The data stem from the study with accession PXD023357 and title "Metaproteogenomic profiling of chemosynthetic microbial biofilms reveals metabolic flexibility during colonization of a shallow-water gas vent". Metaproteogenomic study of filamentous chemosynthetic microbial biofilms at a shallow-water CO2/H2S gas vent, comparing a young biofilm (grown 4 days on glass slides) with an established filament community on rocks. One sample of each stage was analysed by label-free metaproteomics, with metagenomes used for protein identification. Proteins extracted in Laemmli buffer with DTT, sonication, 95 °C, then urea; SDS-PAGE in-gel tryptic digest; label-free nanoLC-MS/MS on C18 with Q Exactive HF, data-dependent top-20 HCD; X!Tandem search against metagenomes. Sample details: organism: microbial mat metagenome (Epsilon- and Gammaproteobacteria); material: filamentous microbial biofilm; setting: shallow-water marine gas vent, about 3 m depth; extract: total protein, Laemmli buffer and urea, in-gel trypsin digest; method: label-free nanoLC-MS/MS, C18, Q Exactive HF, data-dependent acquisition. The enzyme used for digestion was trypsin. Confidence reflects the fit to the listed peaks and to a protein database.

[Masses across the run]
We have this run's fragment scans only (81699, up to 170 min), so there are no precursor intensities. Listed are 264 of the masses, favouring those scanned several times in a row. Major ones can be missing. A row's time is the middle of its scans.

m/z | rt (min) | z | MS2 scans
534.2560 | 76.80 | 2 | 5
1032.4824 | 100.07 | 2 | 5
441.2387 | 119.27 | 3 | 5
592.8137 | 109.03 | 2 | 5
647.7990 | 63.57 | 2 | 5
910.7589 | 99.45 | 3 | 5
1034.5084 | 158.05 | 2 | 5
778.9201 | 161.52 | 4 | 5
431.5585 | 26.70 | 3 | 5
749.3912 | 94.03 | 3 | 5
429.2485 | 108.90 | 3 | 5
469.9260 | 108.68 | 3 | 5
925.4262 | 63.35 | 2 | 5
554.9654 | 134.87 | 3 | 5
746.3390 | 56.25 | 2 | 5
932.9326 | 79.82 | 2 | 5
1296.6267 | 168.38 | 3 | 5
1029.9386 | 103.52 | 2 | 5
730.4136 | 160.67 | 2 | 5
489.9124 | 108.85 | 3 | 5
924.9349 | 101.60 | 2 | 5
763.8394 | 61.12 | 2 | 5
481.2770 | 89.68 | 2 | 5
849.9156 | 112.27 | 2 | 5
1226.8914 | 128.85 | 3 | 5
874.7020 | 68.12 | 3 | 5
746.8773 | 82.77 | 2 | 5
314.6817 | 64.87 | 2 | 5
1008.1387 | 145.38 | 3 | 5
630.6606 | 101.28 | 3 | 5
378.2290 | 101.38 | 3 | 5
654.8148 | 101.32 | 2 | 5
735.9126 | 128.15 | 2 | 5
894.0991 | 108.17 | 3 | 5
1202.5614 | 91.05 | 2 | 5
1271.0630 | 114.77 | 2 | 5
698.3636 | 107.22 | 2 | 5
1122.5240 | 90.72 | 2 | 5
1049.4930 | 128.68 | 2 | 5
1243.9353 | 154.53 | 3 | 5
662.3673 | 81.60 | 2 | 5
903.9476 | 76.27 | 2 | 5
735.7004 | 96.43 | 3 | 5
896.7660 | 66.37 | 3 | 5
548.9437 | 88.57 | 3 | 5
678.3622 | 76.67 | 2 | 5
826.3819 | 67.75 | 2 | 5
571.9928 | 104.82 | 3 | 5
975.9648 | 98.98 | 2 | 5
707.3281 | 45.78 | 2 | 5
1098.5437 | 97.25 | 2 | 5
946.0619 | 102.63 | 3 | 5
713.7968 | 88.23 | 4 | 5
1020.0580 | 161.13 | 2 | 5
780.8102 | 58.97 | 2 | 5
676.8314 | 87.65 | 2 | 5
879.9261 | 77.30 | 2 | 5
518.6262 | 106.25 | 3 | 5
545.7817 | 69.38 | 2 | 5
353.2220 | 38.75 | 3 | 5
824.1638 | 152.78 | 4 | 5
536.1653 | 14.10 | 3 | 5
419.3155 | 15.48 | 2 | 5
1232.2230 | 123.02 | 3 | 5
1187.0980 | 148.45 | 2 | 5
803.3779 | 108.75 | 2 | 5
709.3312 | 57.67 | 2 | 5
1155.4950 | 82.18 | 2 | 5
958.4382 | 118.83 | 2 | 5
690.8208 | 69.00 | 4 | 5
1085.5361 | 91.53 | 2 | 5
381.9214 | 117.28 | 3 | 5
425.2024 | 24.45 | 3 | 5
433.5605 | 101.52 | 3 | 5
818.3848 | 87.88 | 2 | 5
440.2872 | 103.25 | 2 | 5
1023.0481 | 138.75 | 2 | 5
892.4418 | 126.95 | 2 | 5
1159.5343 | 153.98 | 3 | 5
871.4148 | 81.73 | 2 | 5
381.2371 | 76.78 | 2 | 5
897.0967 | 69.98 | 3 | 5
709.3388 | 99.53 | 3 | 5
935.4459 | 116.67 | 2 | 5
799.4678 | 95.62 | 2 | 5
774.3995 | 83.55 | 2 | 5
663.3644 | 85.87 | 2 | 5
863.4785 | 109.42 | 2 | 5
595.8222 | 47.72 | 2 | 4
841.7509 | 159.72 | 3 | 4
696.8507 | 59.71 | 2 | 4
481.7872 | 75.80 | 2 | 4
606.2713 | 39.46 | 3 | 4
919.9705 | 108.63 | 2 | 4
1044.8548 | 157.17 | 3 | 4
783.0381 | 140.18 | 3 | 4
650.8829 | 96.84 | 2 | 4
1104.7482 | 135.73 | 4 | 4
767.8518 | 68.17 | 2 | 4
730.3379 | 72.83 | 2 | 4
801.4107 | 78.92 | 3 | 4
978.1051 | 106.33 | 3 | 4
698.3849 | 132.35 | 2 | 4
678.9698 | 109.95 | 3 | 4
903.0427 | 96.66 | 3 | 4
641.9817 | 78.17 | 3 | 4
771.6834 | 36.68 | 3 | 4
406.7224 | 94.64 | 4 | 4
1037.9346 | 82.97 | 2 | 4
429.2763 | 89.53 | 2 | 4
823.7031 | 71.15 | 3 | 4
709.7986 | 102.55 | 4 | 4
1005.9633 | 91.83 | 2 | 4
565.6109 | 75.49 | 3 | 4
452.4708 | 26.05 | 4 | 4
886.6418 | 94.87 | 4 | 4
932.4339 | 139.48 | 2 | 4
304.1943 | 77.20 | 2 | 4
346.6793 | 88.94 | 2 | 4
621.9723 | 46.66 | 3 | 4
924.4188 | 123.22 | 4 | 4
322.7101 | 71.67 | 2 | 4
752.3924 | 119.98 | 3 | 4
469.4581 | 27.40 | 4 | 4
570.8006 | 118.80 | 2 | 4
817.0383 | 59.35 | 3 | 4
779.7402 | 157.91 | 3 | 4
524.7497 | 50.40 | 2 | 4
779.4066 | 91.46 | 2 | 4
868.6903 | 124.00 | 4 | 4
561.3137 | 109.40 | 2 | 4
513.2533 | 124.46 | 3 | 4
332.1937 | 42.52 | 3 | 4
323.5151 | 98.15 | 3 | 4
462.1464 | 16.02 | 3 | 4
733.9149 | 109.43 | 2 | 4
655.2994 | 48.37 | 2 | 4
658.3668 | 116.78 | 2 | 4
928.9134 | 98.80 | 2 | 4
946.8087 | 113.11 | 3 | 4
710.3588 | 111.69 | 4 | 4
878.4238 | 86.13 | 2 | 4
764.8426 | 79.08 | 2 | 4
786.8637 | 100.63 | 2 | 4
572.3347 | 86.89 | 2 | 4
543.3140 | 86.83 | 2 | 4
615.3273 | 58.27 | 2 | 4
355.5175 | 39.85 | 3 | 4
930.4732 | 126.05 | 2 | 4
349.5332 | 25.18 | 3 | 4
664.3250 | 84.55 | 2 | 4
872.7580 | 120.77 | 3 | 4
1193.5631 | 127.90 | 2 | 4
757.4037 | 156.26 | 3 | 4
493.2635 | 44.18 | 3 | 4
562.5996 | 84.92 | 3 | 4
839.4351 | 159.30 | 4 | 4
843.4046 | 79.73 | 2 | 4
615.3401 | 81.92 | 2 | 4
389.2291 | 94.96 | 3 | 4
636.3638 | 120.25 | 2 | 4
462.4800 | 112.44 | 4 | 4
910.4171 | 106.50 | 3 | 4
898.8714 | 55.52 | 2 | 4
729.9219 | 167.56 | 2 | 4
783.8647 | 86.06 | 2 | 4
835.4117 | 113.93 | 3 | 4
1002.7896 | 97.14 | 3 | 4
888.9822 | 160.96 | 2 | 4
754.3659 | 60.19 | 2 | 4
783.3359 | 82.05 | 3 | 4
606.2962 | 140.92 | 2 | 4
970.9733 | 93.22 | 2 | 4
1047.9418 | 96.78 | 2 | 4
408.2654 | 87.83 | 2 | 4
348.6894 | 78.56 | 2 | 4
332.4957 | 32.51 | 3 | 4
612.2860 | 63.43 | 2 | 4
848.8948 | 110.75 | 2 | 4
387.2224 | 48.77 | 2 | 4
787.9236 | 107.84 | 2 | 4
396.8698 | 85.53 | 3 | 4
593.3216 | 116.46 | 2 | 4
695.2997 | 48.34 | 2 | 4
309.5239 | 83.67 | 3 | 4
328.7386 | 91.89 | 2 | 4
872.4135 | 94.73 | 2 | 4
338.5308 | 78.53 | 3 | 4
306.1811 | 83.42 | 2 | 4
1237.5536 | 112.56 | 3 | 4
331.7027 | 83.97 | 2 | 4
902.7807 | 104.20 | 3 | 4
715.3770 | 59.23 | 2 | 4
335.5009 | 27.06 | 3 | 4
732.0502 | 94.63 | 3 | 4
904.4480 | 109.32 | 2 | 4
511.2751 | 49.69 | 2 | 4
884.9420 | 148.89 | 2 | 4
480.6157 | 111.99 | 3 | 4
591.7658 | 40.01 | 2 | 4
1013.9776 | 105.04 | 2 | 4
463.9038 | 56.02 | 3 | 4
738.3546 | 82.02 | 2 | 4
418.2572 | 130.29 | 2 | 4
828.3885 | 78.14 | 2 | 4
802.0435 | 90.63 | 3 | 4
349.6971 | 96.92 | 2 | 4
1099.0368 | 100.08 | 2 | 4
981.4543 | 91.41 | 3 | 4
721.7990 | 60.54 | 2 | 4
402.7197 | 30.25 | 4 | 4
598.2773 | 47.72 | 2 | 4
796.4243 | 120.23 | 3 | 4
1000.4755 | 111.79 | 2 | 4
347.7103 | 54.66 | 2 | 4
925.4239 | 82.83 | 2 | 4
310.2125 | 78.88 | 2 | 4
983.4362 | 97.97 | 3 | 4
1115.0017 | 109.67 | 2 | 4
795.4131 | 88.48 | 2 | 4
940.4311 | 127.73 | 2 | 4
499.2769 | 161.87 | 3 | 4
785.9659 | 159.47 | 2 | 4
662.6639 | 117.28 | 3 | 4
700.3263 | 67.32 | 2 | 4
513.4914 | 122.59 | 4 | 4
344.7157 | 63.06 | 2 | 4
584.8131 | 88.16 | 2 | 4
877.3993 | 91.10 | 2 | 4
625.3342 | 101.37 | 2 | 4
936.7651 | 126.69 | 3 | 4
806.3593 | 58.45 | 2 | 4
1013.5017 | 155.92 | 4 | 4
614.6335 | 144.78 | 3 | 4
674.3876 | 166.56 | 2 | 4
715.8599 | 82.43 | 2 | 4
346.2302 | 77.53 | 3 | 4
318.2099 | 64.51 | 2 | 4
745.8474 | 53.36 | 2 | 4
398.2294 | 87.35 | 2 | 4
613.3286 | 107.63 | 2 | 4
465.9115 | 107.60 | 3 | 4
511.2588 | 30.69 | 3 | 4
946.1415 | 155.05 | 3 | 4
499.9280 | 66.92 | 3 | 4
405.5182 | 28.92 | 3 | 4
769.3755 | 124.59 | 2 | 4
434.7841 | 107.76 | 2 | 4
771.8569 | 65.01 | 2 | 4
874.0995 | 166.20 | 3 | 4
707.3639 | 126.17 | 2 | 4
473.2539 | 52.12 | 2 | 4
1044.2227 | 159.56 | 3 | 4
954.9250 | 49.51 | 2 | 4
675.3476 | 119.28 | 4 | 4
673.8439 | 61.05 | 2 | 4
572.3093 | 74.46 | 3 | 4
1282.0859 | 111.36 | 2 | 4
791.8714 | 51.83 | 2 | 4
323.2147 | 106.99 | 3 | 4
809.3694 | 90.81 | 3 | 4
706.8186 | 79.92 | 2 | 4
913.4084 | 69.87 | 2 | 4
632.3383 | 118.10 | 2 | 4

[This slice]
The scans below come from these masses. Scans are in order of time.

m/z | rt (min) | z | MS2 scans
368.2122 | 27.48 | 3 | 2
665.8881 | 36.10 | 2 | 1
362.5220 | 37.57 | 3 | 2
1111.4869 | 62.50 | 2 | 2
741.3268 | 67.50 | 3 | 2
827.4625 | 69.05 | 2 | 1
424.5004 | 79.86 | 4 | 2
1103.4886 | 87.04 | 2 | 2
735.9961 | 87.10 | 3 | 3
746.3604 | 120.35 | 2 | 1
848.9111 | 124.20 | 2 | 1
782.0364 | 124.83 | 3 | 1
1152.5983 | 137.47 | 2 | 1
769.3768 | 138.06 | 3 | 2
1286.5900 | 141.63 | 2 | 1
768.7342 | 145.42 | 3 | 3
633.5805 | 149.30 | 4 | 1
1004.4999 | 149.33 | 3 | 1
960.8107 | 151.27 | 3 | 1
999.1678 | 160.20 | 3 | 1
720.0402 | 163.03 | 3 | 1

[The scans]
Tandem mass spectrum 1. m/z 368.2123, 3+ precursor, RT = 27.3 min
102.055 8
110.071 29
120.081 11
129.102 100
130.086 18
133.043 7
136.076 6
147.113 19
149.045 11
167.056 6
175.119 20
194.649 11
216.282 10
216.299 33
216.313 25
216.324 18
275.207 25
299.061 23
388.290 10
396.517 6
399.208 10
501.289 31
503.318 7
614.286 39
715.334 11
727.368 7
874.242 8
Fragment matches: nothing assigned
Peptide matches: no confident match

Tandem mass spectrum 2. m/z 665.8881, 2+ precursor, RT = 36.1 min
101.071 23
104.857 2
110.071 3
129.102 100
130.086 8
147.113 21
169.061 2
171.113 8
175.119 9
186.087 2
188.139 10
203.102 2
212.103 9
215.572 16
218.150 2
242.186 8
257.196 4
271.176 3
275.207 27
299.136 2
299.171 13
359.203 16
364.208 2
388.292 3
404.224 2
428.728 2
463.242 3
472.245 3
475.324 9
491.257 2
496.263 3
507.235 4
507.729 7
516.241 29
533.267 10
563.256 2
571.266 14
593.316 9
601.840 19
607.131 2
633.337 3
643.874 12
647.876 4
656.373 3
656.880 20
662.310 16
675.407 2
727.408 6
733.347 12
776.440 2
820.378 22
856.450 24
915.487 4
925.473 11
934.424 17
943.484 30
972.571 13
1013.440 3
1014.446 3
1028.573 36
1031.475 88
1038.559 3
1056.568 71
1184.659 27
Fragment matches: nothing assigned
Peptide matches: no reliable match

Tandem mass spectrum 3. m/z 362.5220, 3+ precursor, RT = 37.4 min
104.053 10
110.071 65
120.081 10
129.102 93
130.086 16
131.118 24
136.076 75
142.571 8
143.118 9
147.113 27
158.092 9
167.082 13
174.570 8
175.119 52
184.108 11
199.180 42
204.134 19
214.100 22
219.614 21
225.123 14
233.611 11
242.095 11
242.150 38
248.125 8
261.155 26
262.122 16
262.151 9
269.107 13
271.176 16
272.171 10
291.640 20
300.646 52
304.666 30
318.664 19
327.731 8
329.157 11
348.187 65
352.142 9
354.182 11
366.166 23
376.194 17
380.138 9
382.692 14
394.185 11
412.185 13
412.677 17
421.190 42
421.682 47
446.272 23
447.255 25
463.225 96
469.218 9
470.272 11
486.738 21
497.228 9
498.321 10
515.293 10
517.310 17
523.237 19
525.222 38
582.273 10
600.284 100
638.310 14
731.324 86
Fragment matches:
- y1, 175.119
- y2, 262.151
- y3, 376.194
- y4, 463.225
- y5, 600.284
- y5++, 300.646
- y6, 731.324
- y6++, 366.166
- y8++, 486.738
- y1-NH3, 158.092
- y5-H2O, 582.273
- y5-H2O++, 291.640
- y7-H2O++, 421.190
- y7-NH3++, 421.682
- a2, 199.180
- internal LQ, 242.150
- internal MH, 269.107
- immonium M, 104.053
- immonium H, 110.071
Peptide matches: {"ILQMHSNSR": 0.95}

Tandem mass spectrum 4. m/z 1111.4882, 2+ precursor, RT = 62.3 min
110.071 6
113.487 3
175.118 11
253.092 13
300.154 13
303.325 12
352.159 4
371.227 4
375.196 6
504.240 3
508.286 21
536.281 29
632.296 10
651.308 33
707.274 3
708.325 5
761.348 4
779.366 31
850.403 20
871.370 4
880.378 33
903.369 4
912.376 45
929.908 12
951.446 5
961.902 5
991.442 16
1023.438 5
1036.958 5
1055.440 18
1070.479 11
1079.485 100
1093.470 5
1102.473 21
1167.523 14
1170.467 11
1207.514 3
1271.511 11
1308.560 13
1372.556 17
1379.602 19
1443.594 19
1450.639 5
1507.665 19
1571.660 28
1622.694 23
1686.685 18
Fragment matches:
- y1, 175.118
- y3, 375.196
- y4, 504.240
- y5, 632.296
- y8, 1055.440
- y9, 1170.467
- y10, 1271.511
- y11, 1372.556
- y12, 1443.594
- y14, 1571.660
- y15, 1686.685
- y16++, 912.376
- y17++, 961.902
- b3, 300.154
- b5, 536.281
- b6, 651.308
- b7, 708.325
- b8, 779.366
- b9, 850.403
- b10, 951.446
- b12, 1167.523
- y8-CH4SO, 991.442
- y10-CH4SO, 1207.514
- y11-CH4SO, 1308.560
- y12-CH4SO, 1379.602
- y13-CH4SO, 1450.639
- y14-CH4SO, 1507.665
- y15-CH4SO, 1622.694
- y16-CH4SO++, 880.378
- y16-H2O++, 903.369
- y17-CH4SO++, 929.908
- a5, 508.286
- parent-CH4SO++, 1079.485
- parent-H2O++, 1102.473
- internal HD, 253.092
- internal VHD, 352.159
- immonium H, 110.071
Peptide matches: {"IGEVHDGAATTDFM(ox)EQEAER": 0.99}

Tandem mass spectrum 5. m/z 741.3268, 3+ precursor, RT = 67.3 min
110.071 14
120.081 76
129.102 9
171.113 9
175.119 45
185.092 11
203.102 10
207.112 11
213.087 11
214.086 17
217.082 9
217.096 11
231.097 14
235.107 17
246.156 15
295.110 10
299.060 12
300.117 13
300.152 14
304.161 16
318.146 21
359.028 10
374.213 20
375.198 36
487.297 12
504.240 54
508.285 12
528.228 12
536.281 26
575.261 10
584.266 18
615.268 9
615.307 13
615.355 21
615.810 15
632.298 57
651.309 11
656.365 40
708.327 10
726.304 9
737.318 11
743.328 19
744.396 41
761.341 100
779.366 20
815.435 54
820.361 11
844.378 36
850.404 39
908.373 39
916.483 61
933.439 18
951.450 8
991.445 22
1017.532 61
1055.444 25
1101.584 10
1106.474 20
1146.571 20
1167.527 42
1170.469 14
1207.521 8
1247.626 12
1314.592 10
The same neutral mass as scan 4, in a different charge state, but 5 min later. Shared peaks include that scan's b10, b12, y1, y3, y4, y5, y8 and y9.
Fragment matches:
- y1, 175.119
- y2, 304.161
- y3, 375.198
- y4, 504.240
- y5, 632.298
- y6, 761.341
- y7, 908.373
- y8, 1055.444
- y8++, 528.228
- y9, 1170.469
- b2, 171.113
- b3, 300.152
- b5, 536.281
- b6, 651.309
- b7, 708.327
- b8, 779.366
- b9, 850.404
- b10, 951.450
- b12, 1167.527
- b12++, 584.266
- b13, 1314.592
- y5-NH3, 615.268
- y6-H2O, 743.328
- y7-CH4SO, 844.378
- y8-CH4SO, 991.445
- y9-CH4SO, 1106.474
- y10-CH4SO, 1207.521
- b10-H2O, 933.439
- b12-H2O++, 575.261
- a5, 508.285
- internal TT-H2O, 185.092
- internal TT, 203.102
- internal TD, 217.082
- internal FM(ox), 295.110
- immonium H, 110.071
- immonium F, 120.081
Peptide matches: {"IGEVHDGAATTDFM(ox)EQEAER": 0.99}

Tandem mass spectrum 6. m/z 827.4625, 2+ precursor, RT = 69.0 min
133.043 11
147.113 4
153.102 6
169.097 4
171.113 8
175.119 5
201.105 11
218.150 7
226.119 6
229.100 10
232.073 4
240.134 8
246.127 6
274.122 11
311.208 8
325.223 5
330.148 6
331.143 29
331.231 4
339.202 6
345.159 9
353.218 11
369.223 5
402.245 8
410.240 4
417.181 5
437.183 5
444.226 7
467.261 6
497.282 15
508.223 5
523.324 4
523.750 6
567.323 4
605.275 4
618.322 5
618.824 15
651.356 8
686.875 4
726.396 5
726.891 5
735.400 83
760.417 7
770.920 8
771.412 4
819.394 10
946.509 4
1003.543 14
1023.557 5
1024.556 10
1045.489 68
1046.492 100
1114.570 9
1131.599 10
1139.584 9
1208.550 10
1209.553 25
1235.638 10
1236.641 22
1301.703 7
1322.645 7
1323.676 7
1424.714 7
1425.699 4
Fragment matches:
- y1, 147.113
- y2, 218.150
- y3, 331.231
- y7, 760.417
- y10, 1003.543
- y11, 1131.599
- y13, 1301.703
- y13++, 651.356
- y14++, 686.875
- y15++, 735.400
- y16++, 770.920
- b4, 353.218
- b5, 410.240
- b6, 523.324
- y11-NH3, 1114.570
- y15-H2O++, 726.396
- y15-NH3++, 726.891
- a4, 325.223
- internal PAG, 226.119
- internal APA, 240.134
- internal PAGI, 339.202
- internal PAGIQ, 467.261
Peptide matches: {"LAPAGIQGSVGKDD(me)IAK": 0.40, "LAPAGIQGSVGKD(me)DIAK": 0.40, "LAPAGIQGSVGK(me)DDIAK": 0.10}
The site of the modification is ambiguous.

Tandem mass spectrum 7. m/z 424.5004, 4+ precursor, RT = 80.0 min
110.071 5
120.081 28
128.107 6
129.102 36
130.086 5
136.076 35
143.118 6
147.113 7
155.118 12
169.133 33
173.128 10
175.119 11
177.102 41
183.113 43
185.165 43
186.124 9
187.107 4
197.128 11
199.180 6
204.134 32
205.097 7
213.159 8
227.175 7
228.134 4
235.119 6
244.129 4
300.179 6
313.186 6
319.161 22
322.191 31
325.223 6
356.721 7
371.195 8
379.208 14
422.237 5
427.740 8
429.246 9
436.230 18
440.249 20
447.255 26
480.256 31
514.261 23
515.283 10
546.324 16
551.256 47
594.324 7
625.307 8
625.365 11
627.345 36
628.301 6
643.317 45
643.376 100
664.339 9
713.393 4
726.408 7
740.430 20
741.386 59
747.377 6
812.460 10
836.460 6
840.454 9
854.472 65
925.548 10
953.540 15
Fragment matches:
- y1, 147.113
- y2, 204.134
- y3, 319.161
- y4, 447.255
- y5, 546.324
- y6, 643.376
- y6++, 322.191
- b2, 213.159
- b6, 726.408
- b8, 953.540
- y1-H2O, 129.102
- y1-NH3, 130.086
- y2-H2O, 186.124
- y2-NH3, 187.107
- y4-H2O, 429.246
- y6-H2O, 625.365
- y6-H2O++, 313.186
- a2, 185.165
- a8, 925.548
- internal PVK, 325.223
- internal PVKD, 440.249
- internal IRED, 514.261
Peptide matches: {"VLIREDLNVPVKDGK": 0.90}

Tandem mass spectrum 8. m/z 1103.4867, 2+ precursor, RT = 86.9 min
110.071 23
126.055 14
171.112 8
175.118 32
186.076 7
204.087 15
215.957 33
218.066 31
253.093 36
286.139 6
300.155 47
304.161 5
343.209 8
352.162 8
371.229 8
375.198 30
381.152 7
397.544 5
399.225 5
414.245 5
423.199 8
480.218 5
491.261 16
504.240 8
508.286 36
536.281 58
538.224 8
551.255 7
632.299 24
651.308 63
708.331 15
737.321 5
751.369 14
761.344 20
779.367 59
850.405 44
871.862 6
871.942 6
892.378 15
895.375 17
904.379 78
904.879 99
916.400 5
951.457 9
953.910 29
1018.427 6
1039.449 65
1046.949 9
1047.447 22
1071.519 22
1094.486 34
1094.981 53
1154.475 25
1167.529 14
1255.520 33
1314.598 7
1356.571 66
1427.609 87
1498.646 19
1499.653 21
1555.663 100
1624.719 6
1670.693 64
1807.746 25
Relative to scan 5, this peptide measures about 16.00 Da lighter. Shared peaks include scan 5's b12, b13, y1, y2, y3, y4, y5 and y6. Shifted by that mass: scan 5's y7 to 892.378, y8 to 1039.449, y9 to 1154.475.
Fragment matches:
- y1, 175.118
- y2, 304.161
- y3, 375.198
- y4, 504.240
- y5, 632.299
- y6, 761.344
- y7, 892.378
- y8, 1039.449
- y9, 1154.475
- y10, 1255.520
- y11, 1356.571
- y12, 1427.609
- y13, 1498.646
- y14, 1555.663
- y15, 1670.693
- y16, 1807.746
- y16++, 904.379
- y17++, 953.910
- y18++, 1018.427
- y19++, 1046.949
- b2, 171.112
- b3, 300.155
- b4, 399.225
- b5, 536.281
- b6, 651.308
- b7, 708.331
- b8, 779.367
- b9, 850.405
- b10, 951.457
- b12, 1167.529
- b13, 1314.598
- b17++, 916.400
- y16-H2O++, 895.375
- a4, 371.229
- a5, 508.286
- a8, 751.369
- parent-H2O++, 1094.486
- parent-NH3++, 1094.981
- internal HD, 253.093
- internal GEV, 286.139
- internal VHD, 352.162
- internal HDGA, 381.152
- internal GEVH, 423.199
- immonium H, 110.071
- y16++ iso1, 904.879
- y13 iso1, 1499.653
Peptide matches: {"IGEVHDGAATTDFMEQEAER": 0.99}

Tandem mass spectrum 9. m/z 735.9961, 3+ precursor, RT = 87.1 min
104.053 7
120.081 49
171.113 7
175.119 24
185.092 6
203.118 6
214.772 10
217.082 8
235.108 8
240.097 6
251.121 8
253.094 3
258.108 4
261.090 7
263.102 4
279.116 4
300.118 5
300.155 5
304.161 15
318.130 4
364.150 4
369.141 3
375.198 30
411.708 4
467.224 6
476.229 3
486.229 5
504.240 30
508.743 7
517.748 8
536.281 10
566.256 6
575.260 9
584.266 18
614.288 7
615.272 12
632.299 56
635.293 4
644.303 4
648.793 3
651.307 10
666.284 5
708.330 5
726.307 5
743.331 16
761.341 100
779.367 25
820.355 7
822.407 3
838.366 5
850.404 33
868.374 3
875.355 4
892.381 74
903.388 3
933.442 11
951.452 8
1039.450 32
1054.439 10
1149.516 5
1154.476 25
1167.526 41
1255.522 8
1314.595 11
Same neutral mass as scan 8, in a different charge state and at about the same time. Recurring here: scan 8's y3, y4, y5, y6, y7, y8, y9 and y10.
Fragment matches:
- y1, 175.119
- y2, 304.161
- y3, 375.198
- y4, 504.240
- y5, 632.299
- y6, 761.341
- y7, 892.381
- y8, 1039.450
- y9, 1154.476
- y10, 1255.522
- b2, 171.113
- b3, 300.155
- b5, 536.281
- b6, 651.307
- b7, 708.330
- b8, 779.367
- b9, 850.404
- b10, 951.452
- b10++, 476.229
- b12, 1167.526
- b12++, 584.266
- b13, 1314.595
- y4-H2O, 486.229
- y5-H2O, 614.288
- y5-NH3, 615.272
- y6-H2O, 743.331
- y7-NH3, 875.355
- b10-H2O, 933.442
- b10-H2O++, 467.224
- b11-H2O++, 517.748
- b12-H2O, 1149.516
- b12-H2O++, 575.260
- b13-H2O++, 648.793
- a9, 822.407
- internal TD, 217.082
- internal DF-CO, 235.108
- internal EQ-H2O, 240.097
- internal FM-CO, 251.121
- internal HD, 253.094
- internal EQ, 258.108
- internal ME, 261.090
- internal DF, 263.102
- internal FM, 279.116
- internal TTD-H2O, 300.118
- internal TTD, 318.130
- internal TDF, 364.150
- immonium M, 104.053
- immonium F, 120.081
Peptide matches: {"IGEVHDGAATTDFMEQEAER": 0.99}

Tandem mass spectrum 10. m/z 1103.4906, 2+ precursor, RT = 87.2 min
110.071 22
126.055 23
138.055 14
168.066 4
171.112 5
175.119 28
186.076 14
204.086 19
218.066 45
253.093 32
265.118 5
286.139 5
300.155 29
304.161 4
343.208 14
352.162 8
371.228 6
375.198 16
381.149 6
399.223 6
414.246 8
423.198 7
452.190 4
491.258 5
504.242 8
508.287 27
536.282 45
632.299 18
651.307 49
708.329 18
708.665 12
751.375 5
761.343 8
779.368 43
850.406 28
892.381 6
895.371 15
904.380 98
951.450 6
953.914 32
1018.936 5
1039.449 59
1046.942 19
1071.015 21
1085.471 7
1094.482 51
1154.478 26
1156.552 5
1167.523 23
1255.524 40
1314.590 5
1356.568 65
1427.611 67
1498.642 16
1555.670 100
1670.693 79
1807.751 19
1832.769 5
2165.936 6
Same neutral mass as scan 9, in a different charge state and at about the same time. The peaks in common include that scan's y3, y4, y5, y6, y7, y8, y9 and y10.
Fragment matches:
- y1, 175.119
- y2, 304.161
- y3, 375.198
- y4, 504.242
- y5, 632.299
- y6, 761.343
- y7, 892.381
- y8, 1039.449
- y9, 1154.478
- y10, 1255.524
- y11, 1356.568
- y12, 1427.611
- y13, 1498.642
- y14, 1555.670
- y15, 1670.693
- y16, 1807.751
- y16++, 904.380
- y17++, 953.914
- y19++, 1046.942
- b2, 171.112
- b3, 300.155
- b4, 399.223
- b5, 536.282
- b6, 651.307
- b7, 708.329
- b8, 779.368
- b9, 850.406
- b10, 951.450
- b12, 1167.523
- b13, 1314.590
- y16-H2O++, 895.371
- a4, 371.228
- a5, 508.287
- a8, 751.375
- parent-H2O++, 1094.482
- internal HD, 253.093
- internal GEV, 286.139
- internal VHD, 352.162
- internal HDGA, 381.149
- internal GEVH, 423.198
- immonium H, 110.071
Peptide matches: {"IGEVHDGAATTDFMEQEAER": 0.99}

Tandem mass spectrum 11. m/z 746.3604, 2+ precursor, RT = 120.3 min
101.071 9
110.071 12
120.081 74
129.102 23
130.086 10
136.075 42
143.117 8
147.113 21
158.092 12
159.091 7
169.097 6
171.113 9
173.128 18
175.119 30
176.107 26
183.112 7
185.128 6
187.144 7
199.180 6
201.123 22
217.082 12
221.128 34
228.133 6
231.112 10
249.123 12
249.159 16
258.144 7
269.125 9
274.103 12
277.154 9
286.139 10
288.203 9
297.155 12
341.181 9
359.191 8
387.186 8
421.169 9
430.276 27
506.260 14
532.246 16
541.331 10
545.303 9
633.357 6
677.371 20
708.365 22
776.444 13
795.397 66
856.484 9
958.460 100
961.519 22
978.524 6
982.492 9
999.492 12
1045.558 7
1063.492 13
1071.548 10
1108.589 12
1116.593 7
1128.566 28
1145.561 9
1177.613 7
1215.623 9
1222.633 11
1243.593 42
Fragment matches:
- y1, 175.119
- y4, 430.276
- y5, 545.303
- y6, 708.365
- y7, 795.397
- y8, 958.460
- y9, 1071.548
- y10, 1128.566
- y11, 1243.593
- b2, 249.123
- b4, 421.169
- y1-NH3, 158.092
- b2-H2O, 231.112
- a2, 221.128
- internal GL-CO, 143.117
- internal GL, 171.113
- internal AL, 185.128
- internal TD, 217.082
- internal LY-CO, 249.159
- internal TDG, 274.103
- internal LY, 277.154
- internal DGL, 286.139
- internal TDGL, 387.186
- immonium F, 120.081
- immonium Y, 136.075
Peptide matches: {"FTDGLYSYDALAR": 0.99}

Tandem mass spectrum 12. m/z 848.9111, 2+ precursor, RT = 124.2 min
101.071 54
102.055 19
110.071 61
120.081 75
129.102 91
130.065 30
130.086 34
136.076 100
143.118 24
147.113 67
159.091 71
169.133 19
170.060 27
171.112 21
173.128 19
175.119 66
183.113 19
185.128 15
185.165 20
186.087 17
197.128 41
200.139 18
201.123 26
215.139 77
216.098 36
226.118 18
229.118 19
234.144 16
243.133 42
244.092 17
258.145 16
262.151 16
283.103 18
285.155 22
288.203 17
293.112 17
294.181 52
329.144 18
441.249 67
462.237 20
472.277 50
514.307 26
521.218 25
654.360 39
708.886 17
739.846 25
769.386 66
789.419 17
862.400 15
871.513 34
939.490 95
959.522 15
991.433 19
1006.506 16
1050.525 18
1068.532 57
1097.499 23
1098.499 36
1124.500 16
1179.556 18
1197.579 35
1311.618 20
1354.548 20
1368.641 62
Fragment matches:
- y1, 147.113
- y2, 294.181
- y3, 441.249
- y5, 654.360
- y6, 769.386
- y8, 939.490
- y9, 1068.532
- y10, 1197.579
- y11, 1311.618
- y12, 1368.641
- b2, 201.123
- y1-H2O, 129.102
- y1-NH3, 130.086
- y9-H2O, 1050.525
- y10-H2O, 1179.556
- y13-H2O++, 739.846
- b2-H2O, 183.113
- a2, 173.128
- internal DNV, 329.144
- immonium Q, 101.071
- immonium E, 102.055
- immonium F, 120.081
Peptide matches: {"ISQGNEEGIDNVFFK": 0.99}

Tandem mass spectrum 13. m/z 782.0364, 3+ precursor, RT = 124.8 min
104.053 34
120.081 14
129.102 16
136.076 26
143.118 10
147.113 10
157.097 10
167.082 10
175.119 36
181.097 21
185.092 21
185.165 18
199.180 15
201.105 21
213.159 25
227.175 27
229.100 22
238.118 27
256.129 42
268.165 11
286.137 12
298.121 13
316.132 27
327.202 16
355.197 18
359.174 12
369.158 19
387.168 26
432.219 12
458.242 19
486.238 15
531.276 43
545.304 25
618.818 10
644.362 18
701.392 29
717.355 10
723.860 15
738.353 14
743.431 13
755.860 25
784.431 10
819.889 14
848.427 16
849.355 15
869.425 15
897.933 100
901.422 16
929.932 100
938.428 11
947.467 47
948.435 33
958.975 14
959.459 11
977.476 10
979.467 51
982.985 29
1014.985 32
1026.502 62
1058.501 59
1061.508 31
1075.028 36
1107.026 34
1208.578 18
Fragment matches:
- y1, 175.119
- y3, 432.219
- y4, 545.304
- y6, 701.392
- y7, 848.427
- y8, 977.476
- y13++, 755.860
- y14++, 819.889
- y15++, 901.422
- y16++, 929.932
- y17++, 979.467
- y18++, 1014.985
- y19++, 1058.501
- y20++, 1107.026
- y20+++, 738.353
- b2, 229.100
- b3, 316.132
- b4, 387.168
- b5, 486.238
- y7-CH4SO, 784.431
- y8-H2O, 959.459
- y13-CH4SO++, 723.860
- y15-CH4SO++, 869.425
- y16-CH4SO++, 897.933
- y17-CH4SO++, 947.467
- y18-CH4SO++, 982.985
- y19-CH4SO++, 1026.502
- y20-CH4SO++, 1075.028
- b3-H2O, 298.121
- b4-H2O, 369.158
- a2, 201.105
- a4, 359.174
- a5, 458.242
- internal VG-CO, 129.102
- internal VG, 157.097
- internal PS-H2O, 167.082
- internal PS, 185.092
- internal VL-CO, 185.165
- internal VL, 213.159
- internal PSA-H2O, 238.118
- internal PSA, 256.129
- internal PSAV, 355.197
- immonium M, 104.053
- immonium Y, 136.076
Peptide matches: {"MPSAVGYQPTLAEEM(ox)GVLQER plus a sodium ion in place of a proton (+21.982 Da), site not determined": 0.90}

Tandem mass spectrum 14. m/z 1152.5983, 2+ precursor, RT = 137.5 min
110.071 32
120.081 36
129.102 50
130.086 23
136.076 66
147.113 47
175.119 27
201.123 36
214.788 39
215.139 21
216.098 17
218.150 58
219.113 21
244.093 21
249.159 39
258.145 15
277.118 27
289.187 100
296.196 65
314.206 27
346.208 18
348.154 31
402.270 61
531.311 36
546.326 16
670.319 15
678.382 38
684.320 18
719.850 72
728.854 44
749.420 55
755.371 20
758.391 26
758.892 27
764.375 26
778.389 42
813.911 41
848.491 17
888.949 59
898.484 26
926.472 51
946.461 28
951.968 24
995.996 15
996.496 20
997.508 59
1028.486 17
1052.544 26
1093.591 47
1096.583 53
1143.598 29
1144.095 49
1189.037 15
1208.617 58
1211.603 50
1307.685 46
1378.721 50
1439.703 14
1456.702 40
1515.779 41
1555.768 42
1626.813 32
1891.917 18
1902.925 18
Fragment matches:
- y1, 147.113
- y2, 218.150
- y3, 289.187
- y4, 402.270
- y5, 531.311
- y6, 678.382
- y7, 749.420
- y8, 848.491
- y11, 1093.591
- y12, 1208.617
- y13, 1307.685
- y14, 1378.721
- y15, 1515.779
- y15++, 758.391
- y18++, 888.949
- y19, 1891.917
- y19++, 946.461
- y20++, 995.996
- y21++, 1052.544
- b2, 201.123
- b3, 314.206
- b9, 926.472
- b10, 997.508
- b11, 1096.583
- b12, 1211.603
- b15, 1456.702
- b15++, 728.854
- b16, 1555.768
- b16++, 778.389
- b17, 1626.813
- b17++, 813.911
- b19, 1902.925
- b19++, 951.968
- y1-H2O, 129.102
- y1-NH3, 130.086
- b3-H2O, 296.196
- b15-H2O++, 719.850
- a9, 898.484
- parent-H2O++, 1143.598
- parent-NH3++, 1144.095
- internal TL, 215.139
- internal AF, 219.113
- internal SAV, 258.145
- internal FE, 277.118
- internal AFE, 348.154
- immonium H, 110.071
- immonium F, 120.081
- y15++ iso1, 758.892
- y20++ iso1, 996.496
Peptide matches: {"VTLVDGGFHAVDSSAVAFEIAAK": 0.99}

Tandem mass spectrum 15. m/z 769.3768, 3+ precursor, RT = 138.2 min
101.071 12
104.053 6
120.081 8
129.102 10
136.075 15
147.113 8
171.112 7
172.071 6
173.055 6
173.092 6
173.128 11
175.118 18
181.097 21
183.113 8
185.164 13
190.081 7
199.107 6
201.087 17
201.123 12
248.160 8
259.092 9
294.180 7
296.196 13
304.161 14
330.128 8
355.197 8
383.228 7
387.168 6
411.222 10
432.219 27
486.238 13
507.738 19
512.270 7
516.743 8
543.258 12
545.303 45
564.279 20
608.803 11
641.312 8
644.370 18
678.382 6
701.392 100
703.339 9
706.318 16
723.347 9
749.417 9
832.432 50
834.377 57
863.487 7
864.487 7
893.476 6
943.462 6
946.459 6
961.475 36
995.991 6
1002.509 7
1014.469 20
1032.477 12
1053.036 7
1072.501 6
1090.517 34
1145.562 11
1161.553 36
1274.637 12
Compared with scan 13, the neutral mass is about 37.98 Da lighter. Recurring here: that scan's b4, b5, y1, y3, y4 and y6. Moved by the same mass, divided by the ion's charge: scan 13's y18++ to 995.991.
Fragment matches:
- y1, 175.118
- y2, 304.161
- y3, 432.219
- y4, 545.303
- y5, 644.370
- y6, 701.392
- y7, 832.432
- y8, 961.475
- y9, 1090.517
- y10, 1161.553
- y11, 1274.637
- y18++, 995.991
- b4, 387.168
- b5, 486.238
- b6, 543.258
- b7, 706.318
- b8, 834.377
- b10, 1032.477
- b11, 1145.562
- y8-H2O, 943.462
- y9-H2O, 1072.501
- b10-H2O, 1014.469
- internal AV, 171.112
- internal AE-CO, 173.092
- internal PT-H2O, 181.097
- internal PT, 199.107
- internal AE, 201.087
- internal EE, 259.092
- internal AEE, 330.128
- internal PSAV, 355.197
- internal PTLA, 383.228
- internal PTLAE, 512.270
- internal PTLAEE, 641.312
- immonium Q, 101.071
- immonium M, 104.053
- immonium Y, 136.075
Peptide matches: {"MPSAVGYQPTLAEEMGVLQER": 0.99}

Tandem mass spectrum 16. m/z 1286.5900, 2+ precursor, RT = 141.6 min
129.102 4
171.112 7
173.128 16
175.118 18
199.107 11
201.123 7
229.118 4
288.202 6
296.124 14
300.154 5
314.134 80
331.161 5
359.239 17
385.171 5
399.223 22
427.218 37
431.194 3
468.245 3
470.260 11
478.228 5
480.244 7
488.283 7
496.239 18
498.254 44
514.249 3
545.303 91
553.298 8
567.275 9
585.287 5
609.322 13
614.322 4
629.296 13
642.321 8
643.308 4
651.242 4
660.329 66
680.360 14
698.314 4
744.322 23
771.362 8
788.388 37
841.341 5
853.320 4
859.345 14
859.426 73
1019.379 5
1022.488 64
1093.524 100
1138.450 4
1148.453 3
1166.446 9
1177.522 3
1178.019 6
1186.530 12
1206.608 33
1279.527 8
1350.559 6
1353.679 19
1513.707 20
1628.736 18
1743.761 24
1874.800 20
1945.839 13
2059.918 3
Fragment matches:
- y1, 175.118
- y2, 288.202
- y3, 359.239
- y4, 488.283
- y5, 545.303
- y6, 660.329
- y7, 788.388
- y8, 859.426
- y9, 1022.488
- y10, 1093.524
- y21++, 1186.530
- b2, 201.123
- y6-H2O, 642.321
- y6-NH3, 643.308
- y7-NH3, 771.362
- y21-H2O++, 1177.522
- y21-NH3++, 1178.019
- a2, 173.128
- internal VA, 171.112
- internal DL, 229.118
- internal DLA, 300.154
- internal VDLA, 399.223
Peptide matches: {"SIPVDLAM(ox)DDC(cam)FVAYAQN(deam)GEALR": 0.99}

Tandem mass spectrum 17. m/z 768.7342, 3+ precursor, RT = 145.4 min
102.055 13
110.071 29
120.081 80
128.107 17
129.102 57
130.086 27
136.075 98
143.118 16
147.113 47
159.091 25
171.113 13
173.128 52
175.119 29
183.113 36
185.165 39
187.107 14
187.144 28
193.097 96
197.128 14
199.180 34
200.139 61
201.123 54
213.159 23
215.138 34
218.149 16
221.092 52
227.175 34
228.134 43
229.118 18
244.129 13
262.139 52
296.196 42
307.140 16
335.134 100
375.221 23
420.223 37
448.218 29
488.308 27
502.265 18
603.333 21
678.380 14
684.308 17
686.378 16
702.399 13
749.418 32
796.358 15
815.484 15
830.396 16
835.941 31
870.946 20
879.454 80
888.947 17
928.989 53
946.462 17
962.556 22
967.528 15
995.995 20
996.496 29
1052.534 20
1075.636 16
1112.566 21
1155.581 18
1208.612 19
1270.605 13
The same neutral mass as scan 14, at another charge, but 8 min later. Shared peaks include scan 14's y2, y6, y7, y12, y18++, y19++, y20++ and y21++.
Fragment matches:
- y1, 147.113
- y2, 218.149
- y6, 678.380
- y7, 749.418
- y12, 1208.612
- y18++, 888.947
- y19++, 946.462
- y20++, 995.995
- y21++, 1052.534
- b2, 201.123
- y1-H2O, 129.102
- y1-NH3, 130.086
- y2-H2O, 200.139
- b2-H2O, 183.113
- b3-H2O, 296.196
- a2, 173.128
- immonium E, 102.055
- immonium H, 110.071
- immonium F, 120.081
- y20++ iso1, 996.496
Peptide matches: {"VTLVDGGFHAVDSSAVAFEIAAK": 0.90}

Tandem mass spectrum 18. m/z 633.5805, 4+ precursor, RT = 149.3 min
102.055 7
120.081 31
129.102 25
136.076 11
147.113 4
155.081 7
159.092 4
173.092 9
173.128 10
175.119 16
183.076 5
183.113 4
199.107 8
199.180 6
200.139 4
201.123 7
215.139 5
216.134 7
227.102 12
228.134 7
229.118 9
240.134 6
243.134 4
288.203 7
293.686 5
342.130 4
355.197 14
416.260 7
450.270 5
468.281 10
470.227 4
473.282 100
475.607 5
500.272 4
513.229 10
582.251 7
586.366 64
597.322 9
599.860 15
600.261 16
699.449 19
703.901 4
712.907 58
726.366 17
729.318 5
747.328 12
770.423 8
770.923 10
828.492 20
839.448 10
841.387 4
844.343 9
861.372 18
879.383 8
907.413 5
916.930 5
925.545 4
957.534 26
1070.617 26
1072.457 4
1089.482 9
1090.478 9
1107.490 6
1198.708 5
Fragment matches:
- y1, 175.119
- y2, 288.203
- y3, 416.260
- y4, 473.282
- y5, 586.366
- y5++, 293.686
- y6, 699.449
- y7, 828.492
- y8, 957.534
- y9, 1070.617
- y10, 1198.708
- y10++, 599.860
- y12++, 712.907
- y12+++, 475.607
- y13++, 770.423
- b8, 879.383
- b10, 1107.490
- b16++, 916.930
- y12-H2O++, 703.901
- b2-H2O, 183.076
- b5-H2O, 513.229
- b6-H2O, 600.261
- b7-H2O, 747.328
- b8-H2O, 861.372
- b10-H2O, 1089.482
- a1, 102.055
- a2, 173.092
- internal PE-CO, 199.107
- internal NL-CO, 200.139
- internal LD-CO, 201.123
- internal LE-CO, 215.139
- internal SK, 216.134
- internal PE, 227.102
- internal NL, 228.134
- internal LD, 229.118
- internal LE, 243.134
- internal DPE, 342.130
- internal PEK, 355.197
- internal PEKL, 468.281
- internal DPEK, 470.227
- internal EKLE, 500.272
- internal PEKLE, 597.322
- internal PEKLEE, 726.366
- immonium F, 120.081
- y13++ iso1, 770.923
- b10-H2O iso1, 1090.478
Peptide matches: {"EASKDSFNLDPEKLEEILGQIR": 0.99}

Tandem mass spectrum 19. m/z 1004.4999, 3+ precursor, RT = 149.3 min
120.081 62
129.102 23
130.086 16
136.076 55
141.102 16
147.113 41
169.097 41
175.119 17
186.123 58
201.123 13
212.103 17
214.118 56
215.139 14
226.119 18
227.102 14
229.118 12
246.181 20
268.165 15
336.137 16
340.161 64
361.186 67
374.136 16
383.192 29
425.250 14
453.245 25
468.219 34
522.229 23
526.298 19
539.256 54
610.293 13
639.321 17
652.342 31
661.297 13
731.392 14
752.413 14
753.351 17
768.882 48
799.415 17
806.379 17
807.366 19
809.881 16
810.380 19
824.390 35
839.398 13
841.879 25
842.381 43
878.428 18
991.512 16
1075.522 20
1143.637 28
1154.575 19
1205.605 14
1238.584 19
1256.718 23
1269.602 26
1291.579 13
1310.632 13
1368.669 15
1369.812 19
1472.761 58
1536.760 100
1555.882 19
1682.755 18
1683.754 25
Fragment matches: nothing assigned
Peptide matches: none found

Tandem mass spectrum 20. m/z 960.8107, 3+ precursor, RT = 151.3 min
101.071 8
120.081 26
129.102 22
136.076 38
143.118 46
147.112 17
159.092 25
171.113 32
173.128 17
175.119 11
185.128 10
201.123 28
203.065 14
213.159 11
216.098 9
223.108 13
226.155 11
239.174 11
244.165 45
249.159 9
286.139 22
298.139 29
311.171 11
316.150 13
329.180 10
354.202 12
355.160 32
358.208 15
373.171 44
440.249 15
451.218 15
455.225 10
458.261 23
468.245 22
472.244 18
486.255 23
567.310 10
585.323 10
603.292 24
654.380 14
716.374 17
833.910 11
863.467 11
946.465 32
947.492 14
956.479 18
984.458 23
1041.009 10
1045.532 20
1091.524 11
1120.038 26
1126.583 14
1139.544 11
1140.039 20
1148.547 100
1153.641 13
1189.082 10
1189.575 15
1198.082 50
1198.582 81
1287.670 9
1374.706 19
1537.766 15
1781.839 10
Fragment matches:
- y1, 147.112
- y2, 244.165
- y3, 358.208
- y5, 603.292
- y6, 716.374
- y8, 946.465
- y9, 1045.532
- y11, 1287.670
- y12, 1374.706
- y13, 1537.766
- y14++, 833.910
- y15, 1781.839
- y16++, 984.458
- y17++, 1041.009
- y18++, 1091.524
- y19++, 1120.038
- y20++, 1148.547
- y21++, 1198.082
- b2, 171.113
- b3, 286.139
- b4, 373.171
- b5, 486.255
- b6, 585.323
- y1-H2O, 129.102
- y2-H2O, 226.155
- y4-NH3, 455.225
- y20-NH3++, 1140.039
- y21-H2O++, 1189.082
- y21-NH3++, 1189.575
- b4-H2O, 355.160
- b5-H2O, 468.245
- b6-H2O, 567.310
- a2, 143.118
- a5, 458.261
- internal SL-CO, 173.128
- internal SL, 201.123
- internal DS, 203.065
- internal LV, 213.159
- internal GGT, 216.098
- internal LDS-H2O, 298.139
- internal LDS, 316.150
- internal GGTI, 329.180
- immonium Y, 136.076
- immonium W, 159.092
- y21++ iso1, 1198.582
Peptide matches: {"GLDSLVGGTIWDEYSNKVTELMNNPK": 0.99}

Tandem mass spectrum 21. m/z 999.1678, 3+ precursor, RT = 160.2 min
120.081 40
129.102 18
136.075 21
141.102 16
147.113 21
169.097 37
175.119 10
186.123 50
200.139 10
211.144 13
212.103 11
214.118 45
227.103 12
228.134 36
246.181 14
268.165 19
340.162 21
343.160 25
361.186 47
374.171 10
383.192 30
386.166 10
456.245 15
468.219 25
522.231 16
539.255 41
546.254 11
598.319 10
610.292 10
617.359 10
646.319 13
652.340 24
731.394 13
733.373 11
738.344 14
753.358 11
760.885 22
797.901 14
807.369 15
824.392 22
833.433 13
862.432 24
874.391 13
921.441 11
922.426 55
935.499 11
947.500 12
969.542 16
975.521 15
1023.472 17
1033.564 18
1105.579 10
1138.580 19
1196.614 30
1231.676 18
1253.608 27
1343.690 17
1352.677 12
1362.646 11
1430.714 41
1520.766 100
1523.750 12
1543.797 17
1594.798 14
Fragment matches: nothing assigned
Peptide matches: no peptide assigned

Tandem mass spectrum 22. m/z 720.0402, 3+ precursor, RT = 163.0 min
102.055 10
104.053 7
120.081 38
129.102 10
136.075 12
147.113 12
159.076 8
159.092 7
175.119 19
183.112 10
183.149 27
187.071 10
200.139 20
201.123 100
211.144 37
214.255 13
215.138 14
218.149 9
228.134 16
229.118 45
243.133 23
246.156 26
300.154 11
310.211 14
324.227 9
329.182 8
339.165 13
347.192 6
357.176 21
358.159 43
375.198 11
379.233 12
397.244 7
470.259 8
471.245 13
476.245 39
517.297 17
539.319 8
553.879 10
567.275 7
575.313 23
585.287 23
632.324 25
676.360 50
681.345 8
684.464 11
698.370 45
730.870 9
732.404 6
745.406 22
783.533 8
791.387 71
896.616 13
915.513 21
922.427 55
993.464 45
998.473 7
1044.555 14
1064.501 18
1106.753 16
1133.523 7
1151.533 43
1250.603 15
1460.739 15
Fragment matches:
- y1, 175.119
- y2, 246.156
- y3, 375.198
- y4, 476.245
- y5, 575.313
- y6, 676.360
- y7, 791.387
- y8, 922.427
- y9, 993.464
- y10, 1064.501
- y11, 1151.533
- y12, 1250.603
- y14, 1460.739
- y14++, 730.870
- b2, 229.118
- b3, 358.159
- b4, 471.245
- b5, 585.287
- b6, 698.370
- y11-H2O, 1133.523
- b5-H2O, 567.275
- b6-NH3, 681.345
- a2, 201.123
- internal SA, 159.076
- internal LP-CO, 183.149
- internal IN-CO, 200.139
- internal LP, 211.144
- internal IT(fo)-CO, 215.138
- internal IN, 228.134
- internal IT(fo), 243.133
- internal PLV, 310.211
- internal LPL, 324.227
- internal VSAA, 329.182
- internal T(fo)IN-H2O, 339.165
- internal T(fo)IN, 357.176
- internal PLVS, 397.244
- internal IT(fo)IN, 470.259
- internal PLVSAA, 539.319
- immonium E, 102.055
- immonium M, 104.053
Peptide matches: {"DIT(fo)INLPLVSAAMDTVTEAR": 0.90}

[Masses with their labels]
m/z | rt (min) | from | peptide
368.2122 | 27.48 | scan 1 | no label
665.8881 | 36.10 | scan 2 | no label
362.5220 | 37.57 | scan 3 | ILQMHSNSR
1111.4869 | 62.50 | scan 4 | IGEVHDGAATTDFM(ox)EQEAER
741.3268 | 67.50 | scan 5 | IGEVHDGAATTDFM(ox)EQEAER
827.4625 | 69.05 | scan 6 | LAPAGIQGSVGKDD(me)IAK (site uncertain)
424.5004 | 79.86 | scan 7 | VLIREDLNVPVKDGK
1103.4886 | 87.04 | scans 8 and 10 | IGEVHDGAATTDFMEQEAER
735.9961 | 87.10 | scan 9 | IGEVHDGAATTDFMEQEAER
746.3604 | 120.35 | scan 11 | FTDGLYSYDALAR
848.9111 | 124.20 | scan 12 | ISQGNEEGIDNVFFK
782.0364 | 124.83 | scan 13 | MPSAVGYQPTLAEEM(ox)GVLQER plus a sodium ion in place of a proton (+21.982 Da), site not determined
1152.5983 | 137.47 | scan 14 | VTLVDGGFHAVDSSAVAFEIAAK
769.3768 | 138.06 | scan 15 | MPSAVGYQPTLAEEMGVLQER
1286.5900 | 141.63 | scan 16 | SIPVDLAM(ox)DDC(cam)FVAYAQN(deam)GEALR
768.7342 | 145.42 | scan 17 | VTLVDGGFHAVDSSAVAFEIAAK
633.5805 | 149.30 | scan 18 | EASKDSFNLDPEKLEEILGQIR
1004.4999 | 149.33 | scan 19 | no label
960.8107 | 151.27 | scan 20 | GLDSLVGGTIWDEYSNKVTELMNNPK
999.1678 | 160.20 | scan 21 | no label
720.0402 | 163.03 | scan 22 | DIT(fo)INLPLVSAAMDTVTEAR